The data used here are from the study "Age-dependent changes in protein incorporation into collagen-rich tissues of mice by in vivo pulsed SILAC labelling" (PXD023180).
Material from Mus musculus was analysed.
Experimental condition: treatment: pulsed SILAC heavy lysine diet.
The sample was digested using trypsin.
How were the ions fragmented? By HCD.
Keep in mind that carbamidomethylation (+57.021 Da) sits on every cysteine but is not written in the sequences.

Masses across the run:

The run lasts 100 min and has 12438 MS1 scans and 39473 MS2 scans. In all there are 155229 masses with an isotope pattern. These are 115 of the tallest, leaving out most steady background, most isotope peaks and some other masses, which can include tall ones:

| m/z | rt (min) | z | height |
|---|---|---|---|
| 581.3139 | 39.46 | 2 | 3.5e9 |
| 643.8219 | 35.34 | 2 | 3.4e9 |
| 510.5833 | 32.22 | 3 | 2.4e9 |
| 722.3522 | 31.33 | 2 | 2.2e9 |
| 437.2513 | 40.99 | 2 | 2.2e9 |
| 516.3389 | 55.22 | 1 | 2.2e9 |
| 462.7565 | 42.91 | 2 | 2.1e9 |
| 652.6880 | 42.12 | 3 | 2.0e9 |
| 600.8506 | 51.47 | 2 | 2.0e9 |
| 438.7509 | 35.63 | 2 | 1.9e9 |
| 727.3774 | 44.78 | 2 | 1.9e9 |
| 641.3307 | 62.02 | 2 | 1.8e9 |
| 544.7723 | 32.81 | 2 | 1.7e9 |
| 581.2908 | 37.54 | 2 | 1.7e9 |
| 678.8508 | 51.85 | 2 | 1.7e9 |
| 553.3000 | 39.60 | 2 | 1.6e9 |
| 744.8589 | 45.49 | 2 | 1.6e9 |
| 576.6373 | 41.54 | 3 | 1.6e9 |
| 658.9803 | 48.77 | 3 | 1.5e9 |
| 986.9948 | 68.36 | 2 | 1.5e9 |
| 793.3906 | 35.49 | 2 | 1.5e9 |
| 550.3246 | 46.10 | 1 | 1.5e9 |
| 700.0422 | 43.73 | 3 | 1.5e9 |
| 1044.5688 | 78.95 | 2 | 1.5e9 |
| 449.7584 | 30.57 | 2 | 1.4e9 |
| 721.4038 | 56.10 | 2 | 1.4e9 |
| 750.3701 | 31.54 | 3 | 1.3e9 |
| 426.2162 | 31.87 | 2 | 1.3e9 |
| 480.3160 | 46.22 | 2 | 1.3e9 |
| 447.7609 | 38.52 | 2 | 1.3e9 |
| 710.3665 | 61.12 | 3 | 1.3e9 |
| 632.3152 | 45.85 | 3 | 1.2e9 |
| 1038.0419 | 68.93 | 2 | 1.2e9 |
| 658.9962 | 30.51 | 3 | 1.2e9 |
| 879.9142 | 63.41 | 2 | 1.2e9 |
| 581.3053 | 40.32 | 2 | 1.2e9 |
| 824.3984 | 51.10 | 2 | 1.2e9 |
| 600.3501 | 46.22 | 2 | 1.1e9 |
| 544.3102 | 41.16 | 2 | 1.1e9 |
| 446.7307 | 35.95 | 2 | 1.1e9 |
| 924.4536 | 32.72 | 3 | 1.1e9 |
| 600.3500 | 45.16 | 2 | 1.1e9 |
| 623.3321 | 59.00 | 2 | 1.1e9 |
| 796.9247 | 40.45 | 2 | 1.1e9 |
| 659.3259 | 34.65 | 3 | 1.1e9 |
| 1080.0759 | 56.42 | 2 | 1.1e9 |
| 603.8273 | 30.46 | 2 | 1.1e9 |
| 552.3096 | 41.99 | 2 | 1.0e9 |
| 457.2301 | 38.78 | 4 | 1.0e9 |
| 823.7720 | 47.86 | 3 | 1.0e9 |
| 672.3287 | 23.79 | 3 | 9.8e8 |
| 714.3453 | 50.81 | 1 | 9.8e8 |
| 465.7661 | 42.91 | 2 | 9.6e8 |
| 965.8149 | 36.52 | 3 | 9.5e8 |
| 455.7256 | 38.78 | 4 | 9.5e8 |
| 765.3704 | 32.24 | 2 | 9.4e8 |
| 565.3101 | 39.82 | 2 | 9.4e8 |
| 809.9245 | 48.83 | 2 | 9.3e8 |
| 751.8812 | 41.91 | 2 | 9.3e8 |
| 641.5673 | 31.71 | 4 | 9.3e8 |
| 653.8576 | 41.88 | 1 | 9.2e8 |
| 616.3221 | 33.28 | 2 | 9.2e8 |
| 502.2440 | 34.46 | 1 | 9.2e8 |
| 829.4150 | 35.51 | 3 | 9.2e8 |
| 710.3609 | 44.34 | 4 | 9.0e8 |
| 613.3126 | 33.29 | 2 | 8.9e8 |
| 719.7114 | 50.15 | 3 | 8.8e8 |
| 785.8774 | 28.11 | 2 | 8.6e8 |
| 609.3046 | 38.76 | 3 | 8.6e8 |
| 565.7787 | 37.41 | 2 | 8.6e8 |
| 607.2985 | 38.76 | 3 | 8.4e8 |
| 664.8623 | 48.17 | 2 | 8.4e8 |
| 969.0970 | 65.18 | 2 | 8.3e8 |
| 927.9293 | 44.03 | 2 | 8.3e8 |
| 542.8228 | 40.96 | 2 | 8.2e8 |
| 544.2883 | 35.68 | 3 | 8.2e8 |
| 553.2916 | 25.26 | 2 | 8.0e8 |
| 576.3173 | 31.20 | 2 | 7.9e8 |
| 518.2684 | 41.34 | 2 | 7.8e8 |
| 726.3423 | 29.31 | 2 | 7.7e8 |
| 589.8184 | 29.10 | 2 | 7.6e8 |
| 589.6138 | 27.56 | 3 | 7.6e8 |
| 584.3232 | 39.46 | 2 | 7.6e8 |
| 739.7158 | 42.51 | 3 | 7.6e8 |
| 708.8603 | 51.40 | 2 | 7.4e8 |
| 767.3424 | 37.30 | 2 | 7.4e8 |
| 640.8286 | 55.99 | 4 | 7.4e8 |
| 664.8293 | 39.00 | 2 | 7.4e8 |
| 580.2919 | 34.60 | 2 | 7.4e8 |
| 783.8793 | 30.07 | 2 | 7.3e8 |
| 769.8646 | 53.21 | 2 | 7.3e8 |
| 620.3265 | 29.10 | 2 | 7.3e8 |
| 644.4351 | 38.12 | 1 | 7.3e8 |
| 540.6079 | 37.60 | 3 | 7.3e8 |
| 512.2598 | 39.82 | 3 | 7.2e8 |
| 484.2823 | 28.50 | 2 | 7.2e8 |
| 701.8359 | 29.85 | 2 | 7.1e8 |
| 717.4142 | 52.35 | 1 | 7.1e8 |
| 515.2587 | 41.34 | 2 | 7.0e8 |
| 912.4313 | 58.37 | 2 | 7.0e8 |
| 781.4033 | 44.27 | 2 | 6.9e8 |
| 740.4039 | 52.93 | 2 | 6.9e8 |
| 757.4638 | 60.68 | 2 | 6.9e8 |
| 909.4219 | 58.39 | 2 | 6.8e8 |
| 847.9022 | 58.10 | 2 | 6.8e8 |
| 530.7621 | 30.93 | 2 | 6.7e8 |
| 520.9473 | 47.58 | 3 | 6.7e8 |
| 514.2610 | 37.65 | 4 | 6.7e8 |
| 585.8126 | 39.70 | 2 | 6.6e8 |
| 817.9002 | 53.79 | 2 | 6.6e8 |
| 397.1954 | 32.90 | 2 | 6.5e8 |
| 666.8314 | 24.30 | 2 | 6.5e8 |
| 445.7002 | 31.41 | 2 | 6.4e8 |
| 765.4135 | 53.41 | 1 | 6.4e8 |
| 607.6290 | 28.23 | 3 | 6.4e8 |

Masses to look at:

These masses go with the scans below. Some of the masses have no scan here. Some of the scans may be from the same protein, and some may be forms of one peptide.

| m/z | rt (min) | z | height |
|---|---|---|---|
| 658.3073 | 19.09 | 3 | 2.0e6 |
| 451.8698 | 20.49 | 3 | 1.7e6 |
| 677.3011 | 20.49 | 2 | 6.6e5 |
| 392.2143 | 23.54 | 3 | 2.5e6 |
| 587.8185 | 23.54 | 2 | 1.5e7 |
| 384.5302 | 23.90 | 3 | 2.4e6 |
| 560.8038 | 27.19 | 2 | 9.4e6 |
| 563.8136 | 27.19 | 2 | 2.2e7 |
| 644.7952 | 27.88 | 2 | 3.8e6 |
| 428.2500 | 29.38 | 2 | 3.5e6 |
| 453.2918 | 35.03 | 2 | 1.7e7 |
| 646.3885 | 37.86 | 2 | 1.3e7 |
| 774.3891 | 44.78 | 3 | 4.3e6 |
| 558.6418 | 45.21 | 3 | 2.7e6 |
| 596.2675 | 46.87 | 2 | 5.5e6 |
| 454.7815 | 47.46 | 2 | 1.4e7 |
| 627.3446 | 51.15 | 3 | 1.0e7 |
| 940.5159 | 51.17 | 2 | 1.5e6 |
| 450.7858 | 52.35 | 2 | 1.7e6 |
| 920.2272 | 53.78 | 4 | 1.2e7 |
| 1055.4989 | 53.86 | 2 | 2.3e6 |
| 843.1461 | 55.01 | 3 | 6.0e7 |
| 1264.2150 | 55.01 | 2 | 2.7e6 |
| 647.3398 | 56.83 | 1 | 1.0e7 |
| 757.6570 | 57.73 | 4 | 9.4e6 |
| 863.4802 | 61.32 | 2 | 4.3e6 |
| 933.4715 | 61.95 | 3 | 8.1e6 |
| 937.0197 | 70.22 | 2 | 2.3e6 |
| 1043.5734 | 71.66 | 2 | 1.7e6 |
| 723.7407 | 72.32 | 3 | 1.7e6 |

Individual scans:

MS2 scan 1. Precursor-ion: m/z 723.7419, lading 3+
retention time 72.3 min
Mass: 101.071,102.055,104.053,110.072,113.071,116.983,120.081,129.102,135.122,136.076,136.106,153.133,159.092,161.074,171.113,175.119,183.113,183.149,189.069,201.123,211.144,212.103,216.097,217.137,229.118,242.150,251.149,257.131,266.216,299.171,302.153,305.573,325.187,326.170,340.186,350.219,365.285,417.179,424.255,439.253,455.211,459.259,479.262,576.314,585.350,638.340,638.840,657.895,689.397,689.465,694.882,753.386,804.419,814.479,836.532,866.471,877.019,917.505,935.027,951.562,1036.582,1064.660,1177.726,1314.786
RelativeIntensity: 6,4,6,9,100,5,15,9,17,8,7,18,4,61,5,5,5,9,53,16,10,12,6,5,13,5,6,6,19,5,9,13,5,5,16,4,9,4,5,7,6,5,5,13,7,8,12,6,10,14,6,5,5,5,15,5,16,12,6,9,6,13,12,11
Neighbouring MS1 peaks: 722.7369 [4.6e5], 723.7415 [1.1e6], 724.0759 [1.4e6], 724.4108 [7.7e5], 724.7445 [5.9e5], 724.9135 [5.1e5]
Peptide call: GMLDPLEVHLLDFPNIVIK(+6)
Probability correct: 99%
Interpreted peaks: 102.055 [imm. E], 104.053 [imm. M], 110.072 [imm. H], 120.081 [imm. F], 135.122 [y1-H2O], 136.106 [y1-NH3], 153.133 [y1], 161.074 [a2], 183.149 [y3++], 189.069 [b2], 201.123 [internal-LD-CO], 211.144 [internal-PL], 212.103 [internal-PN], 229.118 [internal-LD], 251.149 [internal-HL], 266.216 [y2], 302.153 [b3], 325.187 [internal-PNI], 326.170 [internal-LDP], 340.186 [internal-PLE], 350.219 [internal-VHL], 365.285 [y3], 417.179 [b4], 424.255 [internal-PNIV], 439.253 [internal-LDPL], 455.211 [internal-DPLE], 479.262 [internal-LEVH], 576.314 [internal-PLEVH], 657.895 [y11++], 689.397 [internal-PLEVHL], 689.465 [y6], 836.532 [y7], 877.019 [y15++], 951.562 [y8], 1177.726 [y10], 1314.786 [y11]

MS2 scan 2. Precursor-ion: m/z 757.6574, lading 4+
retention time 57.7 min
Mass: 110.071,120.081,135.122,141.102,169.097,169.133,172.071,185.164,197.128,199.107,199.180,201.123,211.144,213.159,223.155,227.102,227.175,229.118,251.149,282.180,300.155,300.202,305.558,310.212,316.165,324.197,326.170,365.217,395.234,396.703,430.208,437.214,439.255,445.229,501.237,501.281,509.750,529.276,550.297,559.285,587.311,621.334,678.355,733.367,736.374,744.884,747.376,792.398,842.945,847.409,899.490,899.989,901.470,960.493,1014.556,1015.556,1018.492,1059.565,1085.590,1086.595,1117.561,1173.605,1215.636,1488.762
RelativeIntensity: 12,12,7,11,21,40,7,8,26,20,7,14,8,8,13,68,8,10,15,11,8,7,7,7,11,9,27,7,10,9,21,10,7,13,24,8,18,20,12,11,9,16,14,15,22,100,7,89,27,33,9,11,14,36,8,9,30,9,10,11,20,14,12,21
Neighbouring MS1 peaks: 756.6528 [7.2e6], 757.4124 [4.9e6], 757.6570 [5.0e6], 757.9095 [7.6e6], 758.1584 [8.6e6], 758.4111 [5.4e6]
Peptide call: HIADLAGNPEVILPVPAFNVINGGSHAGNK(+6)
Probability correct: 99%
Interpreted peaks: 110.071 [imm. H], 120.081 [imm. F], 135.122 [y1-H2O], 141.102 [internal-PA-CO], 169.097 [internal-PA], 169.133 [internal-PV-CO], 172.071 [internal-GN], 185.164 [internal-VI-CO], 197.128 [internal-PV], 199.107 [internal-PE-CO], 199.180 [internal-IL-CO], 201.123 [internal-DL-CO], 211.144 [internal-LP], 213.159 [internal-VI], 223.155 [a2], 227.102 [internal-PE], 227.175 [internal-IL], 229.118 [internal-DL], 251.149 [b2], 300.155 [internal-IAD], 310.212 [internal-LPV], 316.165 [internal-PAF], 324.197 [y3], 326.170 [internal-PEV], 365.217 [internal-PVPA], 395.234 [y4], 396.703 [b8++], 430.208 [internal-PAFN], 437.214 [b4], 439.255 [internal-PEVI], 445.229 [b9++], 501.237 [b10-NH3++], 509.750 [b10++], 529.276 [internal-PAFNV], 550.297 [b5], 559.285 [b11++], 587.311 [y12++], 621.334 [b6], 678.355 [b7], 733.367 [y8], 736.374 [y15-NH3++], 744.884 [y15++], 792.398 [b8], 842.945 [y17++], 847.409 [y9], 899.490 [y18++], 899.989 [y18++ M+1], 960.493 [y10], 1018.492 [b10], 1059.565 [y11], 1117.561 [b11], 1173.605 [y12], 1488.762 [y15]

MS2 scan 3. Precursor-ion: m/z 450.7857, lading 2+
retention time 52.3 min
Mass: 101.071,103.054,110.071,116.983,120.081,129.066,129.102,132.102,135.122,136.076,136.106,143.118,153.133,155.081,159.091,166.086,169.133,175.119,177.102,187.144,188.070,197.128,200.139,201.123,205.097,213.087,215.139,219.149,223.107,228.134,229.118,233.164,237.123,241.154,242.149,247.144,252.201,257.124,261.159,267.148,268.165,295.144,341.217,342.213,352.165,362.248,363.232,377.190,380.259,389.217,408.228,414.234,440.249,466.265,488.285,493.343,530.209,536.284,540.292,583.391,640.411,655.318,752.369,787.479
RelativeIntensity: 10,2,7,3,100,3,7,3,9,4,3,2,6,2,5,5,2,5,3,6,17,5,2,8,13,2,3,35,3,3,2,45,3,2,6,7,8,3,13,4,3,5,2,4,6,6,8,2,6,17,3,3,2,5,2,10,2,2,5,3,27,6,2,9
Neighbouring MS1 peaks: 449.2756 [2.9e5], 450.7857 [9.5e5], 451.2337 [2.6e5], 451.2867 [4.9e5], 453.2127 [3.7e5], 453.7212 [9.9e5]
Peptide call: LFFLQVK(+6)
Probability correct: 99%
Interpreted peaks: 101.071 [imm. Q], 120.081 [imm. F], 135.122 [y1-H2O], 136.106 [y1-NH3], 153.133 [y1], 200.139 [internal-QV-CO], 228.134 [internal-QV], 233.164 [a2], 242.149 [internal-LQ], 252.201 [y2], 261.159 [b2], 267.148 [internal-FF-CO], 295.144 [internal-FF], 341.217 [internal-LQV], 362.248 [y3-H2O], 363.232 [y3-NH3], 380.259 [y3], 389.217 [internal-FLQ], 408.228 [b3], 488.285 [internal-FLQV], 493.343 [y4], 536.284 [internal-FFLQ], 640.411 [y5], 787.479 [y6]

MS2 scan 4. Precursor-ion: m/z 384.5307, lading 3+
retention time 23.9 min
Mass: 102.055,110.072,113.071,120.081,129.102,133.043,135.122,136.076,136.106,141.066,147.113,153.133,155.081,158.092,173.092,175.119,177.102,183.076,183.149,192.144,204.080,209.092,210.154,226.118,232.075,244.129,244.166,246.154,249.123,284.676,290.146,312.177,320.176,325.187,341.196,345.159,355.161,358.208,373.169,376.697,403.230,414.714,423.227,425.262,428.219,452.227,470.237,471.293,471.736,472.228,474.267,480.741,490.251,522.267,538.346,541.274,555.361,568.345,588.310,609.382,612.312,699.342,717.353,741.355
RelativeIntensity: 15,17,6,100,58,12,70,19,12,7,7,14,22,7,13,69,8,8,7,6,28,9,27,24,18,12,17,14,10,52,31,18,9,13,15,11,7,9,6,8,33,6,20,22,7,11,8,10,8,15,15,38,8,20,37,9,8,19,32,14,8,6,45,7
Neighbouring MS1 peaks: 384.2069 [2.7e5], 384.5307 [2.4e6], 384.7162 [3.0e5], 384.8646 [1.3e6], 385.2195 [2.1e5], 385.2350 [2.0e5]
Peptide call: FEK(+6)EAAEMGK(+6)
Probability correct: 98%
Interpreted peaks: 102.055 [imm. E], 120.081 [imm. F], 135.122 [y1-H2O], 136.106 [y1-NH3], 153.133 [y1], 192.144 [y2-H2O], 210.154 [y2], 249.123 [a2], 341.196 [y3], 452.227 [y4-H2O], 470.237 [y4], 522.267 [b4-H2O], 541.274 [y5], 612.312 [y6], 741.355 [y7]

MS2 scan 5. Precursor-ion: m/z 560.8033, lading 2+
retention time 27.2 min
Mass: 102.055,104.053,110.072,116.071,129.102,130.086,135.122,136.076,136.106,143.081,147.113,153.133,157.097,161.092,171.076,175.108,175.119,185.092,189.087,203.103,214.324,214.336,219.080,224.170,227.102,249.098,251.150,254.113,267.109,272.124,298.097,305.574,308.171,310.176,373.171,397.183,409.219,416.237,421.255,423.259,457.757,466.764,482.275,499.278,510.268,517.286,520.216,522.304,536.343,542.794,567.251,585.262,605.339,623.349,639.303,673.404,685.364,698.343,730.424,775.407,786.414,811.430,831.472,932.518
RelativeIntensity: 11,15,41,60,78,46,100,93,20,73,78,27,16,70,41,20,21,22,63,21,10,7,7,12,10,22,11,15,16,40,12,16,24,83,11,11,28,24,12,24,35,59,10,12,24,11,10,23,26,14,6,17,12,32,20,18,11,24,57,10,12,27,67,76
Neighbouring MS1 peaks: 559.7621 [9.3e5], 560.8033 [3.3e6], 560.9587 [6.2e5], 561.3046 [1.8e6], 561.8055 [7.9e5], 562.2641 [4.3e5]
Peptide call: STTTGHLIYK
Probability correct: 99%
Interpreted peaks: 110.072 [imm. H], 129.102 [y1-H2O], 130.086 [y1-NH3], 136.076 [imm. Y], 147.113 [y1], 161.092 [a2], 171.076 [b2-H2O], 175.108 [internal-TT-CO], 185.092 [internal-TT-H2O], 189.087 [b2], 203.103 [internal-TT], 251.150 [internal-HL], 272.124 [b3-H2O], 308.171 [internal-GHL], 310.176 [y2], 373.171 [b4-H2O], 397.183 [internal-TTGH], 409.219 [internal-TGHL], 416.237 [y7++], 421.255 [internal-GHLI], 423.259 [y3], 457.757 [y8-H2O++], 466.764 [y8++], 517.286 [y9++], 536.343 [y4], 567.251 [b6-H2O], 585.262 [b6], 673.404 [y5], 698.343 [b7], 730.424 [y6], 811.430 [b8], 831.472 [y7], 932.518 [y8]

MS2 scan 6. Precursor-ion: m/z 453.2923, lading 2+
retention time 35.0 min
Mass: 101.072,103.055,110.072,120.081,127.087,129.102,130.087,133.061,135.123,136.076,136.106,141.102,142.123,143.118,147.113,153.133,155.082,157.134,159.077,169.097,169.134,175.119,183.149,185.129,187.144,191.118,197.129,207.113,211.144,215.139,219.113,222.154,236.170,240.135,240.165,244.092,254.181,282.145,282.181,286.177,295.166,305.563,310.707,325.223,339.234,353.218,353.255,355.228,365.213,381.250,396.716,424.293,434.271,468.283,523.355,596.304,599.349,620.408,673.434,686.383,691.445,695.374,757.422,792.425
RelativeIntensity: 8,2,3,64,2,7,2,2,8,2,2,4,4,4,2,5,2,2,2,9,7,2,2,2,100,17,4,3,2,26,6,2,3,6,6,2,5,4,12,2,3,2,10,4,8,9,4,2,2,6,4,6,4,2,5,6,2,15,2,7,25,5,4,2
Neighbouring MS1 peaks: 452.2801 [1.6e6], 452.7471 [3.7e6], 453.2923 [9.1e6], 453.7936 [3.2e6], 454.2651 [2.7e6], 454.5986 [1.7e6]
Peptide call: TIAPALVSK(+6)
Probability correct: 99%
Interpreted peaks: 135.123 [y1-H2O], 136.106 [y1-NH3], 141.102 [internal-AP-CO], 153.133 [y1], 157.134 [internal-IA-CO], 169.097 [internal-AP], 185.129 [internal-IA], 187.144 [a2], 197.129 [b2-H2O], 215.139 [b2], 222.154 [y2-H2O], 240.135 [internal-APA], 240.165 [y2], 282.181 [internal-IAP], 286.177 [b3], 310.707 [y6++], 339.234 [y3], 353.218 [internal-IAPA], 381.250 [internal-PALV], 468.283 [internal-PALVS], 523.355 [y5], 620.408 [y6], 673.434 [y7-H2O], 691.445 [y7]

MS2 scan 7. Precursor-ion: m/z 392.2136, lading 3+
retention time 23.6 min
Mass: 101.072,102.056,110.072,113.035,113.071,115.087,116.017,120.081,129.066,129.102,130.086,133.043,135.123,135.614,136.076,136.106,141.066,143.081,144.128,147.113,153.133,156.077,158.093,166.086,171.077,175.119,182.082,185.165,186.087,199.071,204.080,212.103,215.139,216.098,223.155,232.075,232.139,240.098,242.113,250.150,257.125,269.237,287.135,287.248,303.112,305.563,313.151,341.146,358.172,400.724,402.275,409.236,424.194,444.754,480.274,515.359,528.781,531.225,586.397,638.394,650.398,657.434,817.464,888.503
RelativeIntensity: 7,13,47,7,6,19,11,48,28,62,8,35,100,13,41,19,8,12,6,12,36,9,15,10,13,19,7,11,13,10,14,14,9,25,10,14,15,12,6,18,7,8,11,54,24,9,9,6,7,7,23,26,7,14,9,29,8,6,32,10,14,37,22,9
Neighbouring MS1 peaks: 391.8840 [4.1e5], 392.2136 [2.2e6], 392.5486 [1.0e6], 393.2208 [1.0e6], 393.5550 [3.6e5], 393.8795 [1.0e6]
Peptide call: QQTCAIAKVR
Probability correct: 90%
Interpreted peaks: 101.072 [a1], 133.043 [imm. C(cam)], 158.093 [y1-NH3], 175.119 [y1], 240.098 [b2-NH3], 257.125 [b2], 341.146 [b3-NH3], 358.172 [b3], 400.724 [y7-NH3++], 402.275 [y3], 409.236 [y7++], 586.397 [y5], 657.434 [y6], 817.464 [y7]

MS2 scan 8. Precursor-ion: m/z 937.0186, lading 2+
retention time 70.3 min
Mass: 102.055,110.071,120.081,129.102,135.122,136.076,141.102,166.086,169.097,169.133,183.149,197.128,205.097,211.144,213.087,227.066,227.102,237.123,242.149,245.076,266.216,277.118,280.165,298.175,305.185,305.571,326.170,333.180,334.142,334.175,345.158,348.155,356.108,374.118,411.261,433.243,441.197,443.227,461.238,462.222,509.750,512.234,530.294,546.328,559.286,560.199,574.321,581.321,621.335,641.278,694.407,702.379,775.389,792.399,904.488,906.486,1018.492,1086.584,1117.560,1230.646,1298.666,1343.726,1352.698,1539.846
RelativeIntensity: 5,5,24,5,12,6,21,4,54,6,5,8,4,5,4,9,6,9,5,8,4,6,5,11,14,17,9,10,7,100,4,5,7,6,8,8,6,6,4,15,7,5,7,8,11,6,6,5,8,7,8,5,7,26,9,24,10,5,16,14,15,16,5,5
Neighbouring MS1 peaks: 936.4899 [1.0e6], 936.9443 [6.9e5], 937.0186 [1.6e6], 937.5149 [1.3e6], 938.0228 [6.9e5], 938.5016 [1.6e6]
Compared with scan 2, the neutral mass is about 1154.58 Da lighter. Recurring here: that scan's b6, b8, b10, b10++, b11 and b11++. Shifted by that mass: scan 2's y15 to 334.175 (y3 here).
Peptide call: HIADLAGNPEVILPVPAF
Probability correct: 99%
Interpreted peaks: 102.055 [imm. E], 110.071 [imm. H], 120.081 [imm. F], 166.086 [y1], 237.123 [y2], 242.149 [internal-LAG], 326.170 [internal-PEV], 334.175 [y3], 433.243 [y4], 509.750 [b10++], 530.294 [y5], 559.286 [b11++], 621.335 [b6], 792.399 [b8], 1018.492 [b10], 1117.560 [b11], 1230.646 [b12], 1343.726 [b13], 1539.846 [b15]

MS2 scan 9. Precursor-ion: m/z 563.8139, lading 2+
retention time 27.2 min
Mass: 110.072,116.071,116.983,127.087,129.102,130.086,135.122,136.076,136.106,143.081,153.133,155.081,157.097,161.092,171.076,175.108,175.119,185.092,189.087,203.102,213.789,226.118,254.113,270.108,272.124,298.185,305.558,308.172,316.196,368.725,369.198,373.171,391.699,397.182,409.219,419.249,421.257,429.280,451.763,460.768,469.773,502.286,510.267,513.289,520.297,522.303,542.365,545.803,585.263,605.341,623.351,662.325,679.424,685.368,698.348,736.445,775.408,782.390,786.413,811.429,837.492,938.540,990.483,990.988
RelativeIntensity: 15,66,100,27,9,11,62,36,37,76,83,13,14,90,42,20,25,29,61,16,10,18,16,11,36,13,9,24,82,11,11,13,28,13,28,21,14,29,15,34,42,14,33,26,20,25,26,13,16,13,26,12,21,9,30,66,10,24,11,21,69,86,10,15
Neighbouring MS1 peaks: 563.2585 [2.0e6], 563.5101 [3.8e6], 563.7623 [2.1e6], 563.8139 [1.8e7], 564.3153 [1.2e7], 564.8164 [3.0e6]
Compared with scan 5, the neutral mass is about 6.02 Da heavier. Shared peaks include that scan's b2, b6, b7 and b8. Moved by the same mass: scan 5's y1 to 153.133, y2 to 316.196, y3 to 429.280, y4 to 542.365, y5 to 679.424.
Peptide call: STTTGHLIYK(+6)
Probability correct: 99%
Interpreted peaks: 110.072 [imm. H], 135.122 [y1-H2O], 136.076 [imm. Y], 136.106 [y1-NH3], 153.133 [y1], 161.092 [a2], 171.076 [b2-H2O], 175.108 [internal-TT-CO], 185.092 [internal-TT-H2O], 189.087 [b2], 203.102 [internal-TT], 272.124 [b3-H2O], 298.185 [y2-H2O], 308.172 [internal-GHL], 316.196 [y2], 368.725 [y6++], 373.171 [b4-H2O], 397.182 [internal-TTGH], 409.219 [internal-TGHL], 419.249 [y7++], 421.257 [internal-GHLI], 429.280 [y3], 460.768 [y8-H2O++], 469.773 [y8++], 520.297 [y9++], 542.365 [y4], 585.263 [b6], 679.424 [y5], 698.348 [b7], 736.445 [y6], 811.429 [b8], 837.492 [y7], 938.540 [y8]

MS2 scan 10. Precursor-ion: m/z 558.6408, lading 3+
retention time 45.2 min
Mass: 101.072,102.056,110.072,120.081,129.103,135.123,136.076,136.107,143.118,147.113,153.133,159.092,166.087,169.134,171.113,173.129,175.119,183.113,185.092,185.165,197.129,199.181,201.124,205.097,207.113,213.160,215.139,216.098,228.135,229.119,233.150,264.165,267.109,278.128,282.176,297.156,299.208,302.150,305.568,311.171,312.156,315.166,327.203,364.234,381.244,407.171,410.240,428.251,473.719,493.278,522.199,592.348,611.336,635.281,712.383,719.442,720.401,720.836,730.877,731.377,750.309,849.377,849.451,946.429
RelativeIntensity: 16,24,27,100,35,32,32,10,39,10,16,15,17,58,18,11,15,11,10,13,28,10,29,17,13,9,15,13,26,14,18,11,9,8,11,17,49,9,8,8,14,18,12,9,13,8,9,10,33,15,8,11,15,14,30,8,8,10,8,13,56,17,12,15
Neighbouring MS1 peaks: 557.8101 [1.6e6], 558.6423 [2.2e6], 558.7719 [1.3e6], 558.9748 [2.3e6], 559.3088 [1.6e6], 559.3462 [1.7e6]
Peptide call: LLHEVQELTTEVEK(+6)
Probability correct: 99%
Interpreted peaks: 101.072 [imm. Q], 102.056 [imm. E], 110.072 [imm. H], 135.123 [y1-H2O], 136.107 [y1-NH3], 153.133 [y1], 199.181 [a2], 264.165 [y2-H2O], 282.176 [y2], 364.234 [b3], 381.244 [y3], 493.278 [b4], 592.348 [b5], 611.336 [y5], 712.383 [y6], 720.401 [b6], 849.451 [b7]

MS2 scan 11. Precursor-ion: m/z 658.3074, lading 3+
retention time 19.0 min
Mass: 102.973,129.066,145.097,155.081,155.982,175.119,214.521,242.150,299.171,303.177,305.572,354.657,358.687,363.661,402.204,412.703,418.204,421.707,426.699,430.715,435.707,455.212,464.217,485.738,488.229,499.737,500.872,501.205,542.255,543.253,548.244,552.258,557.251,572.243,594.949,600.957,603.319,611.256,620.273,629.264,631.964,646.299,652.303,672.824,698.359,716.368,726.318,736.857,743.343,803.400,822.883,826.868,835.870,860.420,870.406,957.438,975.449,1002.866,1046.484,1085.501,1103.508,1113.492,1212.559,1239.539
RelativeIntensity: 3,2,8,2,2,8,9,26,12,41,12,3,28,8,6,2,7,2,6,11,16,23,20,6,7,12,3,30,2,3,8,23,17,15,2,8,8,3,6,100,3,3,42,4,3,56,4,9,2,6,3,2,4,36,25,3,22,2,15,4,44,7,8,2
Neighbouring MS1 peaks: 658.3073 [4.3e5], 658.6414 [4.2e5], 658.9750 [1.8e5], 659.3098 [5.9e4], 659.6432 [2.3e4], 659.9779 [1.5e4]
Peptide call: not identified

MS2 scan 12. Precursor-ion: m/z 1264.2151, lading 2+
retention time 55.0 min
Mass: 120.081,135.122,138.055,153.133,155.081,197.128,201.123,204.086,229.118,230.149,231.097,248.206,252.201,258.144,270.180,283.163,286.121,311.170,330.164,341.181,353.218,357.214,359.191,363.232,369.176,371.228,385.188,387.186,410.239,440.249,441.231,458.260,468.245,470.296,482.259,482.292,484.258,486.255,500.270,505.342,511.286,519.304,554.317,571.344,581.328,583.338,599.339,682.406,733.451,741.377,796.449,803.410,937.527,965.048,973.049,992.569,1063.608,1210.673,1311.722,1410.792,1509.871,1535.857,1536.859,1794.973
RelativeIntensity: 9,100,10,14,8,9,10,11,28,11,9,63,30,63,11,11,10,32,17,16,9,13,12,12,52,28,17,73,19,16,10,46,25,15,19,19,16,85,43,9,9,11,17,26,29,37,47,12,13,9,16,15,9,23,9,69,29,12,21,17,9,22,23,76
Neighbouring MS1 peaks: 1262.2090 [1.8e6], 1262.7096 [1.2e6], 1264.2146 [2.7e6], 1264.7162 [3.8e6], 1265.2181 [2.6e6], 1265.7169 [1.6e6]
Peptide call: VETGVLK(+6)PGMVVTFAPVNVTTEVK(+6)
Probability correct: 99%
Interpreted peaks: 120.081 [imm. F], 135.122 [y1-H2O], 153.133 [y1], 155.081 [internal-PG], 197.128 [internal-PV], 201.123 [a2], 229.118 [b2], 231.097 [internal-ET], 248.206 [internal-LK(+6)], 252.201 [y2], 258.144 [internal-TGV], 270.180 [internal-GVL], 286.121 [internal-PGM], 311.170 [internal-PVN], 330.164 [b3], 359.191 [a4], 363.232 [y3-H2O], 369.176 [b4-H2O], 371.228 [internal-TGVL], 385.188 [internal-PGMV], 387.186 [b4], 410.239 [internal-PVNV], 458.260 [a5], 468.245 [b5-H2O], 482.292 [y4], 484.258 [internal-PGMVV], 486.255 [b5], 511.286 [internal-PVNVT], 571.344 [a6], 581.328 [b6-H2O], 583.338 [y5], 599.339 [b6], 682.406 [y6], 733.451 [b7], 796.449 [y7], 965.048 [y18++], 973.049 [b19++], 992.569 [y9], 1063.608 [y10], 1210.673 [y11], 1311.722 [y12], 1410.792 [y13], 1509.871 [y14], 1535.857 [b15], 1536.859 [b15 M+1], 1794.973 [y17]

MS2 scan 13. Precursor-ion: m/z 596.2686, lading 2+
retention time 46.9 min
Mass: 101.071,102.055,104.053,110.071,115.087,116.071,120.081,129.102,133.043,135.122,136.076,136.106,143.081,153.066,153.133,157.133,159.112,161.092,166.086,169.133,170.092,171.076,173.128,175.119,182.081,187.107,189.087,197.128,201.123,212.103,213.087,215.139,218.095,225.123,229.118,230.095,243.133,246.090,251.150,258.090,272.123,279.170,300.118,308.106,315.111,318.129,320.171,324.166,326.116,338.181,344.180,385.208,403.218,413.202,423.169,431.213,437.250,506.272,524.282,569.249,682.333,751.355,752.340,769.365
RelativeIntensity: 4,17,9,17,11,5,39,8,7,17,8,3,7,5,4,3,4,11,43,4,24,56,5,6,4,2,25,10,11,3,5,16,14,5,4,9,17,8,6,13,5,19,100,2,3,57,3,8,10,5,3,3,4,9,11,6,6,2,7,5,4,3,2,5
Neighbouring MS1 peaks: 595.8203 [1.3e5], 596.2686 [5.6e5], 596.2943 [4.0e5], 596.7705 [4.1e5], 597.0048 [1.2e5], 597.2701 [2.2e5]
Peptide call: NMSVHLSPCF
Probability correct: 99%
Interpreted peaks: 104.053 [imm. M], 110.071 [imm. H], 120.081 [imm. F], 133.043 [imm. C(cam)], 166.086 [y1], 218.095 [a2], 246.090 [b2], 308.106 [y2-H2O], 315.111 [b3-H2O], 320.171 [internal-HLS-H2O], 324.166 [internal-SVH], 326.116 [y2], 338.181 [internal-HLS], 423.169 [y3], 437.250 [internal-SVHL], 569.249 [b5], 682.333 [b6], 751.355 [b7-H2O], 752.340 [b7-NH3], 769.365 [b7]

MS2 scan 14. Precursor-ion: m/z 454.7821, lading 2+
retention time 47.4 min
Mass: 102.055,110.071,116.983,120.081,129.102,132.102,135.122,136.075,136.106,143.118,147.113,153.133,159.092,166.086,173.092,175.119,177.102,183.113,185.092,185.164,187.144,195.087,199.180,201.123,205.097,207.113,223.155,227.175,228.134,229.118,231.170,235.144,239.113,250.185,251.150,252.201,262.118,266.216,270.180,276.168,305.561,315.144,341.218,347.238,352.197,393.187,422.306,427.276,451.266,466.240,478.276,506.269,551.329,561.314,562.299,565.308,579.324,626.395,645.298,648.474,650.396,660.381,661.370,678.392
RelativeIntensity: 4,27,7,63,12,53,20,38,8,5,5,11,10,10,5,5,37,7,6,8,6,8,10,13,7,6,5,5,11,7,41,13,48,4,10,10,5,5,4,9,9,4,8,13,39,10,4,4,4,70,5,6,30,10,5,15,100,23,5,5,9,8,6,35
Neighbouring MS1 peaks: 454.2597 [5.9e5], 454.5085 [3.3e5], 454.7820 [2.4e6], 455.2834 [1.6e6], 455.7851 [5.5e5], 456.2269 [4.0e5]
Peptide call: THINIVVI
Probability correct: 99%
Interpreted peaks: 110.071 [imm. H], 132.102 [y1], 223.155 [internal-HI-CO], 228.134 [internal-IN], 231.170 [y2], 239.113 [b2], 251.150 [internal-HI], 341.218 [internal-INI], 352.197 [b3], 466.240 [b4], 478.276 [internal-HINI], 551.329 [a5], 561.314 [b5-H2O], 562.299 [b5-NH3], 579.324 [b5], 650.396 [a6], 660.381 [b6-H2O], 661.370 [b6-NH3], 678.392 [b6]

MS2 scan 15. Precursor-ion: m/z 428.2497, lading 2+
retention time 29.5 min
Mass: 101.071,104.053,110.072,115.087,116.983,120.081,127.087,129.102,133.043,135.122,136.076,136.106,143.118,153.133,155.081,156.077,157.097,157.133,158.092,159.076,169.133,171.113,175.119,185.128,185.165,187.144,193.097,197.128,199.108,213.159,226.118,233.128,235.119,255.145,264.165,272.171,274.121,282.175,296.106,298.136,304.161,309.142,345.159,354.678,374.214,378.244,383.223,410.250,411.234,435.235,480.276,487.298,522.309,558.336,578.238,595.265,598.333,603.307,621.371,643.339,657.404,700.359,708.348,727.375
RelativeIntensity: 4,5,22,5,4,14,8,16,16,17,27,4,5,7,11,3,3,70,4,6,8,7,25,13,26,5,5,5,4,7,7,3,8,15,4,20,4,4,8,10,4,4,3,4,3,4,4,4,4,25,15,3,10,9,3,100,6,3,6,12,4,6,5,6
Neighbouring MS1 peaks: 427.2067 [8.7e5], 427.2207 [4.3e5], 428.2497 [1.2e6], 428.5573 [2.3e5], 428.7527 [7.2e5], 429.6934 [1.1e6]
Peptide call: IVYPTEK(+6)
Probability correct: 90%
Interpreted peaks: 135.122 [y1-H2O], 136.076 [imm. Y], 136.106 [y1-NH3], 153.133 [y1], 185.165 [a2], 213.159 [b2], 264.165 [y2-H2O], 282.175 [y2], 383.223 [y3], 480.276 [y4], 643.339 [y5]

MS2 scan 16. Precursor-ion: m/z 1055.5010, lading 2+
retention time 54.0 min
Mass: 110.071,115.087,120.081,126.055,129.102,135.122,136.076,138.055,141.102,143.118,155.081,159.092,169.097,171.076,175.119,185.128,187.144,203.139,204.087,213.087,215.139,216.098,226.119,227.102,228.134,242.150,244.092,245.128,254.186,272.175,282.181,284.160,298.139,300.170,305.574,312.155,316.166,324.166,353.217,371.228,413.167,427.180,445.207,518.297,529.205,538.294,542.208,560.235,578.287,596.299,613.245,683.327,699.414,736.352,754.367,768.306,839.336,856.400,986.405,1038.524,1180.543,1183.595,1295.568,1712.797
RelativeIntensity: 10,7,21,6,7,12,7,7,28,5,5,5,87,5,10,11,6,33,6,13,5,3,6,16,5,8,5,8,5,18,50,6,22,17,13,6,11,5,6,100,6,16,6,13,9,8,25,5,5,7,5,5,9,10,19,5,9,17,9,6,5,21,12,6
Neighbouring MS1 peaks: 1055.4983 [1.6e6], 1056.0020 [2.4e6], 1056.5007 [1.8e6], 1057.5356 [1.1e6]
Peptide call: TDK(+6)SSASAPDVDDPEAFPALA
Probability correct: 90%
Interpreted peaks: 120.081 [imm. F], 185.128 [y2-H2O], 203.139 [y2], 282.181 [internal-PAL], 298.139 [internal-PEA], 312.155 [internal-PDV], 316.166 [internal-AFP], 353.217 [y4-H2O], 371.228 [y4], 413.167 [internal-DPEA], 427.180 [internal-PDVD], 445.207 [internal-PEAF], 518.297 [y5], 542.208 [internal-PDVDD], 578.287 [b6-H2O], 596.299 [b6], 683.327 [b7], 736.352 [b8-H2O], 754.367 [b8], 1180.543 [b12], 1295.568 [b13]

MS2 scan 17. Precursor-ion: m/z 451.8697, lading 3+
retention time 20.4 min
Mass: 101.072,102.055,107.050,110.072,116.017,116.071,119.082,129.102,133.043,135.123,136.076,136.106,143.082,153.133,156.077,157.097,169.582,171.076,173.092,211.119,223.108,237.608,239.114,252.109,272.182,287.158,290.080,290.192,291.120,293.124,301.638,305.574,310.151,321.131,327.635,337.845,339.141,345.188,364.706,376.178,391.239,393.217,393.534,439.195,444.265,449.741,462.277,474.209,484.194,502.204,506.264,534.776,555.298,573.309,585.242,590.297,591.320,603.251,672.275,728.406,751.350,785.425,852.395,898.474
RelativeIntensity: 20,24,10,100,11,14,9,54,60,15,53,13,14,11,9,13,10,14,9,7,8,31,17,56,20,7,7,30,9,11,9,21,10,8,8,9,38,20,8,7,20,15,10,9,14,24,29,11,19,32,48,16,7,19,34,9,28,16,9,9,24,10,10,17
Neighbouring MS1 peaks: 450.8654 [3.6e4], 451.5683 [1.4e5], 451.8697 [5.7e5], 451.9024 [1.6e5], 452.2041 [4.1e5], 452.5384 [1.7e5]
Peptide call: HNSYTCEATHK(+6)
Probability correct: 99%
Interpreted peaks: 102.055 [imm. E], 110.072 [imm. H], 133.043 [imm. C(cam)], 135.123 [y1-H2O], 136.076 [imm. Y], 136.106 [y1-NH3], 153.133 [y1], 173.092 [internal-AT], 211.119 [internal-TH-CO], 239.114 [internal-TH], 252.109 [b2], 272.182 [y2-H2O], 287.158 [y5-H2O++], 290.080 [internal-CE], 290.192 [y2], 293.124 [b5-H2O++], 310.151 [internal-ATH], 321.131 [b3-H2O], 339.141 [b3], 376.178 [y6++], 391.239 [y3], 439.195 [internal-EATH], 444.265 [y4-H2O], 462.277 [y4], 474.209 [a4], 484.194 [b4-H2O], 502.204 [b4], 573.309 [y5-H2O], 585.242 [b5-H2O], 591.320 [y5], 603.251 [b5], 751.350 [y6], 852.395 [y7]

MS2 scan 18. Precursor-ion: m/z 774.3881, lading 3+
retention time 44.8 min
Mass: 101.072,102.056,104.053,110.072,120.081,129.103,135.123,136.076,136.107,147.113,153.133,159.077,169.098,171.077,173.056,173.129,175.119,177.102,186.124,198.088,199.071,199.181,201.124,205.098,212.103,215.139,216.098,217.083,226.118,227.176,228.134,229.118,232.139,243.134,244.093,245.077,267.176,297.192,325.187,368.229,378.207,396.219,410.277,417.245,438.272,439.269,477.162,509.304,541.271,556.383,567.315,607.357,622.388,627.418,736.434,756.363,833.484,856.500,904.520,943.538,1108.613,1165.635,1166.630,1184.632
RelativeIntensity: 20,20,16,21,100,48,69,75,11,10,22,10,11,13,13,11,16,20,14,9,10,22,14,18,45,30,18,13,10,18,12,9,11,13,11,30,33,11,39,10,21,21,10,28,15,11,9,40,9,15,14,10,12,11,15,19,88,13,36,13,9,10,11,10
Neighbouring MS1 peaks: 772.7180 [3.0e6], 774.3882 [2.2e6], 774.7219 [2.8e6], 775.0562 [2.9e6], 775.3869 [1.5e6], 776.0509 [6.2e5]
Peptide call: YGK(+6)DATNVGDEGGFAPNILENK(+6)
Probability correct: 99%
Interpreted peaks: 102.056 [imm. E], 120.081 [imm. F], 135.123 [y1-H2O], 136.076 [imm. Y], 136.107 [y1-NH3], 153.133 [y1], 169.098 [internal-AP], 173.056 [internal-GD], 177.102 [internal-GF-CO], 198.088 [internal-TN-H2O], 199.181 [internal-IL-CO], 205.098 [internal-GF], 212.103 [internal-PN], 215.139 [internal-LE-CO], 216.098 [internal-TN], 217.083 [internal-DE-CO], 227.176 [internal-IL], 228.134 [internal-NI], 243.134 [internal-LE], 244.093 [internal-EN], 245.077 [internal-DE], 267.176 [y2], 325.187 [internal-PNI], 378.207 [y3-H2O], 396.219 [y3], 417.245 [y7++], 438.272 [internal-PNIL], 509.304 [y4], 541.271 [b5], 567.315 [internal-PNILE], 622.388 [y5], 736.434 [y6], 756.363 [b7], 833.484 [y7], 904.520 [y8], 1108.613 [y10], 1165.635 [y11], 1166.630 [y11 M+1]

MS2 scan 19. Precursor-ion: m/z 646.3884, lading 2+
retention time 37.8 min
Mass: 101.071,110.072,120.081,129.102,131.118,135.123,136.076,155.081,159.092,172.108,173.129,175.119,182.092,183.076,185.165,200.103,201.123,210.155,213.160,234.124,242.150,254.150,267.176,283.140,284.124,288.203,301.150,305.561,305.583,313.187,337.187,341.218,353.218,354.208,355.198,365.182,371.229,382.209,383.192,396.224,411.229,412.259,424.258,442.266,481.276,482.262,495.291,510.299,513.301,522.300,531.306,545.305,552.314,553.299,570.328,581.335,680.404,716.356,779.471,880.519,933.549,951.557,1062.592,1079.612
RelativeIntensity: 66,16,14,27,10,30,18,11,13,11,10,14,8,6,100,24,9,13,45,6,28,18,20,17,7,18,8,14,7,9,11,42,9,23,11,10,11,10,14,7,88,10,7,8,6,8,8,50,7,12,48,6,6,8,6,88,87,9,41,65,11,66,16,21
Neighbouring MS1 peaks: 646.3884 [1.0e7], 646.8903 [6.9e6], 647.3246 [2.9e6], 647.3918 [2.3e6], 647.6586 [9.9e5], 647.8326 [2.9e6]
Peptide call: VLQATVVAVGSGGK(+6)
Probability correct: 99%
Interpreted peaks: 101.071 [imm. Q], 135.123 [y1-H2O], 172.108 [internal-QA-CO], 173.129 [internal-TV-CO], 185.165 [a2], 200.103 [internal-QA], 201.123 [internal-TV], 210.155 [y2], 213.160 [b2], 242.150 [internal-LQ], 267.176 [y3], 283.140 [internal-QAT-H2O], 301.150 [internal-QAT], 313.187 [internal-LQA], 341.218 [b3], 354.208 [y4], 371.229 [internal-ATVV], 411.229 [y5], 412.259 [b4], 495.291 [b5-H2O], 510.299 [y6], 513.301 [b5], 531.306 [y12-H2O++], 581.335 [y7], 680.404 [y8], 779.471 [y9], 880.519 [y10], 933.549 [y11-H2O], 951.557 [y11], 1062.592 [y12-NH3], 1079.612 [y12]

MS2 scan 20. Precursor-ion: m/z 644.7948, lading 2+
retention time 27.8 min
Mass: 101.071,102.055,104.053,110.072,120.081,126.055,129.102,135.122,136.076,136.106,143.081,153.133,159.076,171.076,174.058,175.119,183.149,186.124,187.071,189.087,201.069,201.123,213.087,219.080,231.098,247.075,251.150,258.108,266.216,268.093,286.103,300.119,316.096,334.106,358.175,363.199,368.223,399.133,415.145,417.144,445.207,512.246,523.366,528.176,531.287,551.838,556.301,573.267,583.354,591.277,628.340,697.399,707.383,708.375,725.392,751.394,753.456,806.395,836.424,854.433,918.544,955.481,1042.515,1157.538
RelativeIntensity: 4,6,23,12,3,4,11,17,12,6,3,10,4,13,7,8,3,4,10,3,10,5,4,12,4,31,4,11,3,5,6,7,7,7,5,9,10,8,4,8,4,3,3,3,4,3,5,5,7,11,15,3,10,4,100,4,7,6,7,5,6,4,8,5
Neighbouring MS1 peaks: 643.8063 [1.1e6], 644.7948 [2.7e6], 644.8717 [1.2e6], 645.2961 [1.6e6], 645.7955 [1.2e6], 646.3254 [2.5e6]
Peptide call: MDSTEPPYSQK(+6)
Probability correct: 99%
Interpreted peaks: 101.071 [imm. Q], 102.055 [imm. E], 104.053 [imm. M], 135.122 [y1-H2O], 136.076 [imm. Y], 136.106 [y1-NH3], 153.133 [y1], 171.076 [internal-ST-H2O], 189.087 [internal-ST], 213.087 [internal-TE-H2O], 219.080 [a2], 231.098 [internal-TE], 247.075 [b2], 316.096 [b3-H2O], 334.106 [b3], 358.175 [internal-PPY], 363.199 [y6++], 368.223 [y3], 417.144 [b4-H2O], 445.207 [internal-PPYS], 531.287 [y4], 573.267 [internal-PPYSQ], 628.340 [y5], 707.383 [y6-H2O], 725.392 [y6], 836.424 [y7-H2O], 854.433 [y7], 955.481 [y8], 1042.515 [y9], 1157.538 [y10]

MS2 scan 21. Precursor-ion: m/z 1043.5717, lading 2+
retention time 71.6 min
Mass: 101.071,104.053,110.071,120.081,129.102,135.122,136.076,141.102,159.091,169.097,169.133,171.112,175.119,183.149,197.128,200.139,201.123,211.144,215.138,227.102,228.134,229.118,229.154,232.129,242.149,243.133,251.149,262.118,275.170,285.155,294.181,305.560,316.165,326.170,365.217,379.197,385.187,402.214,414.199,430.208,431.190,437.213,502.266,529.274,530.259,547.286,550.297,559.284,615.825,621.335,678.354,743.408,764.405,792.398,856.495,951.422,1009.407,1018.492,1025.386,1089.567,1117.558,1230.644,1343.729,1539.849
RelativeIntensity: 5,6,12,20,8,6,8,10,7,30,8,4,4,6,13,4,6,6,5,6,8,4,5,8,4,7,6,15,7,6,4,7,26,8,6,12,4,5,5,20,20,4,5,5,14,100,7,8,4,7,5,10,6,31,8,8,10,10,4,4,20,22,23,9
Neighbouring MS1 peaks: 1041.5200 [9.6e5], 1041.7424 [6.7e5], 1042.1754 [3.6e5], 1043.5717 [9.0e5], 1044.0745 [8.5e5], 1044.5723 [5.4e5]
Relative to scan 8, the neutral mass is about 213.11 Da heavier. Shared peaks include that scan's b6, b8, b10, b11, b11++, b12, b13 and b15. Shifted by that mass: scan 8's y1 to 379.197 (y3 here), y3 to 547.286 (y5 here), y5 to 743.408 (y7 here).
Peptide call: HIADLAGNPEVILPVPAFNV
Probability correct: 99%
Interpreted peaks: 110.071 [imm. H], 120.081 [imm. F], 141.102 [internal-PA-CO], 169.097 [internal-PA], 169.133 [internal-PV-CO], 183.149 [internal-LP-CO], 197.128 [internal-PV], 201.123 [internal-DL-CO], 211.144 [internal-LP], 227.102 [internal-PE], 229.118 [internal-DL], 232.129 [y2], 242.149 [internal-LAG], 251.149 [b2], 262.118 [internal-FN], 294.181 [internal-PVP], 316.165 [internal-PAF], 326.170 [internal-PEV], 365.217 [internal-PVPA], 379.197 [y3], 430.208 [internal-PAFN], 437.213 [b4], 530.259 [y5-NH3], 547.286 [y5], 550.297 [b5], 559.284 [b11++], 615.825 [b12++], 621.335 [b6], 678.354 [b7], 743.408 [y7], 764.405 [a8], 792.398 [b8], 856.495 [y8], 1018.492 [b10], 1089.567 [a11], 1117.558 [b11], 1230.644 [b12], 1343.729 [b13], 1539.849 [b15]

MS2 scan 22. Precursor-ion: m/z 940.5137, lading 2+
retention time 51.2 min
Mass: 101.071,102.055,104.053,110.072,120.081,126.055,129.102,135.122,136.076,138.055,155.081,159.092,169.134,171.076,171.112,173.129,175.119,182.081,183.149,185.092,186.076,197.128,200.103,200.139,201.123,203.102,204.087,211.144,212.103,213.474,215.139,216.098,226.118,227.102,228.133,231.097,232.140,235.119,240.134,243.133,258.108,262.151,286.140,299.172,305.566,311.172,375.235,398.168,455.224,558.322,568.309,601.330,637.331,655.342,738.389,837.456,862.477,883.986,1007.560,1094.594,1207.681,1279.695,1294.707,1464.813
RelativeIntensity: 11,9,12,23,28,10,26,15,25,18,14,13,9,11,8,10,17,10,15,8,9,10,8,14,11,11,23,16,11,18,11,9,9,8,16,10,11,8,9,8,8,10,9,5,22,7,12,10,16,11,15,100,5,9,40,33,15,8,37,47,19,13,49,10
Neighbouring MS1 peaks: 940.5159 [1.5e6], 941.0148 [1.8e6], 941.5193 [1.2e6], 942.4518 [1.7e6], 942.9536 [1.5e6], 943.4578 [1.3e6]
Peptide call: TGIGSGLSLSGIVHPELSR
Probability correct: 98%
Interpreted peaks: 102.055 [imm. E], 110.072 [imm. H], 171.112 [internal-GI], 173.129 [internal-LS-CO], 175.119 [y1], 201.123 [internal-LS], 215.139 [internal-EL-CO], 227.102 [internal-PE], 228.133 [internal-GIG], 235.119 [internal-HP], 243.133 [internal-EL], 262.151 [y2], 311.172 [b4-H2O], 375.235 [y3], 455.224 [b6-H2O], 568.309 [b7-H2O], 601.330 [y5], 655.342 [b8-H2O], 738.389 [y6], 837.456 [y7], 1007.560 [y9], 1094.594 [y10], 1207.681 [y11], 1279.695 [b14], 1294.707 [y12], 1464.813 [y14]

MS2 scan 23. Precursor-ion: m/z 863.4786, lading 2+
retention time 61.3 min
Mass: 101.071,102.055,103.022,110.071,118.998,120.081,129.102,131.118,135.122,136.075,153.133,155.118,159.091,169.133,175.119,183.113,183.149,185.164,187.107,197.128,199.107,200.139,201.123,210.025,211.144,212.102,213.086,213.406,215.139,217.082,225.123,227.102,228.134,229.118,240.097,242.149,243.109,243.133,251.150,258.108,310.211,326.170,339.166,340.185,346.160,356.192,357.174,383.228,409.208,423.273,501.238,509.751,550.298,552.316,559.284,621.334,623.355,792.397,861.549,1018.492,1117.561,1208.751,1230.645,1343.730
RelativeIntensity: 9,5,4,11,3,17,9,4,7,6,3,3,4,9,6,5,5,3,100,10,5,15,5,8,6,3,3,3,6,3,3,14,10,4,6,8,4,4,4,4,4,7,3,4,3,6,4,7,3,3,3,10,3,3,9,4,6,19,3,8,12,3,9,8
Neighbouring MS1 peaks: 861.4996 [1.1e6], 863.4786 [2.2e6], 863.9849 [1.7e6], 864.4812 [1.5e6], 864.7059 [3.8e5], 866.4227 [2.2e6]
Against scan 8, this peptide measures about 147.08 Da lighter. Shared peaks include that scan's b6, b8, b10, b10++, b11, b11++, b12 and b13.
Peptide call: HIADLAGNPEVILPVPA
Probability correct: 99%
Interpreted peaks: 102.055 [imm. E], 110.071 [imm. H], 169.133 [internal-PV-CO], 183.149 [internal-LP-CO], 187.107 [y2], 197.128 [internal-PV], 199.107 [internal-PE-CO], 201.123 [internal-DL-CO], 211.144 [internal-LP], 212.102 [internal-NP], 227.102 [internal-PE], 229.118 [internal-DL], 242.149 [internal-LAG], 243.109 [internal-AGN], 251.150 [b2], 310.211 [internal-LPV], 326.170 [internal-PEV], 356.192 [internal-LAGN], 357.174 [internal-DLAG], 383.228 [y4], 501.238 [b10-NH3++], 509.751 [b10++], 550.298 [b5], 559.284 [b11++], 621.334 [b6], 792.397 [b8], 1018.492 [b10], 1117.561 [b11], 1230.645 [b12], 1343.730 [b13]

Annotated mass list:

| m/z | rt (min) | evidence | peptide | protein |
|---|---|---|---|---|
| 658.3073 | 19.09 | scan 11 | unknown | - |
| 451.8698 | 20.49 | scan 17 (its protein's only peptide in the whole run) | HNSYTCEATHK(+6) | Igkc (rests on one peptide) |
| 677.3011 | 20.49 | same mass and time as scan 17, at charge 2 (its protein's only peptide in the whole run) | HNSYTCEATHK(+6) | Igkc (rests on one peptide) |
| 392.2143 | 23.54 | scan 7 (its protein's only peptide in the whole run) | QQTCAIAKVR | Abca8b (rests on one peptide) |
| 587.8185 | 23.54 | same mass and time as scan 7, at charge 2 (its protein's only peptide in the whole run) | QQTCAIAKVR | Abca8b (rests on one peptide) |
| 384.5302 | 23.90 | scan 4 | FEK(+6)EAAEMGK(+6) | Eef1a1 (or a close relative) |
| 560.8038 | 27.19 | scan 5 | STTTGHLIYK | Eef1a1 (or a close relative) |
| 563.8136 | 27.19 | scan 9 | STTTGHLIYK(+6) | Eef1a1 (or a close relative) |
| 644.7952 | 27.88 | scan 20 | MDSTEPPYSQK(+6) | Eef1a1 |
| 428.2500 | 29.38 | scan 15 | IVYPTEK(+6) | Lasp1 |
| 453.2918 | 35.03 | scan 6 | TIAPALVSK(+6) | Eno1 |
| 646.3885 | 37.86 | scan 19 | VLQATVVAVGSGGK(+6) | Hspe1 |
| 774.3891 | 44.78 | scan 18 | YGK(+6)DATNVGDEGGFAPNILENK(+6) | Eno1 |
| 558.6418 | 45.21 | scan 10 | LLHEVQELTTEVEK(+6) | Dctn2 |
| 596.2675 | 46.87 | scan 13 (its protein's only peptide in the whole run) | NMSVHLSPCF | Rps11 (rests on one peptide) |
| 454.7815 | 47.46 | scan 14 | THINIVVI | Eef1a1 (or a close relative) |
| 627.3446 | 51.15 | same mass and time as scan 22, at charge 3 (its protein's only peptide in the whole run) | TGIGSGLSLSGIVHPELSR | Acadvl (rests on one peptide) |
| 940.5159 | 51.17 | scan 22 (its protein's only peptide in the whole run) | TGIGSGLSLSGIVHPELSR | Acadvl (rests on one peptide) |
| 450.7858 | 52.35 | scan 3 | LFFLQVK(+6) | Msn (or a close relative) |
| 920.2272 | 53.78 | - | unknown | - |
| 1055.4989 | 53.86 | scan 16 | TDK(+6)SSASAPDVDDPEAFPALA | Serbp1 |
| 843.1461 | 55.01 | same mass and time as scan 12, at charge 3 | VETGVLK(+6)PGMVVTFAPVNVTTEVK(+6) | Eef1a1 |
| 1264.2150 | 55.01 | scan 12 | VETGVLK(+6)PGMVVTFAPVNVTTEVK(+6) | Eef1a1 |
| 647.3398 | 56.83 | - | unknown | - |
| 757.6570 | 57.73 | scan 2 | HIADLAGNPEVILPVPAFNVINGGSHAGNK(+6) | Eno1 |
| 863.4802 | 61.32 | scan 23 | HIADLAGNPEVILPVPA | Eno1 |
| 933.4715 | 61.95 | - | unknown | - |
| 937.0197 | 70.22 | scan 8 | HIADLAGNPEVILPVPAF | Eno1 |
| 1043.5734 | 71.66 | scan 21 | HIADLAGNPEVILPVPAFNV | Eno1 |
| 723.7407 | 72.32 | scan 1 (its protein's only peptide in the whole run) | GMLDPLEVHLLDFPNIVIK(+6) | Prpf8 (rests on one peptide) |

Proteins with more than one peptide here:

- Scans 2, 6, 8, 18, 21 and 23: 6 peptides of Alpha-enolase (Eno1, P17182). These scans cover residues 72-80, 133-162 and 200-221 of its 434 residues.
- Scans 4, 5, 9, 12, 14 and 20: 5 peptides of Elongation factor 1-alpha 1 (Eef1a1, P10126). These scans cover residues 6-13, 21-30, 42-51, 155-165 and 267-290 of its 462 residues. 3 of the peptides could also come from a close relative.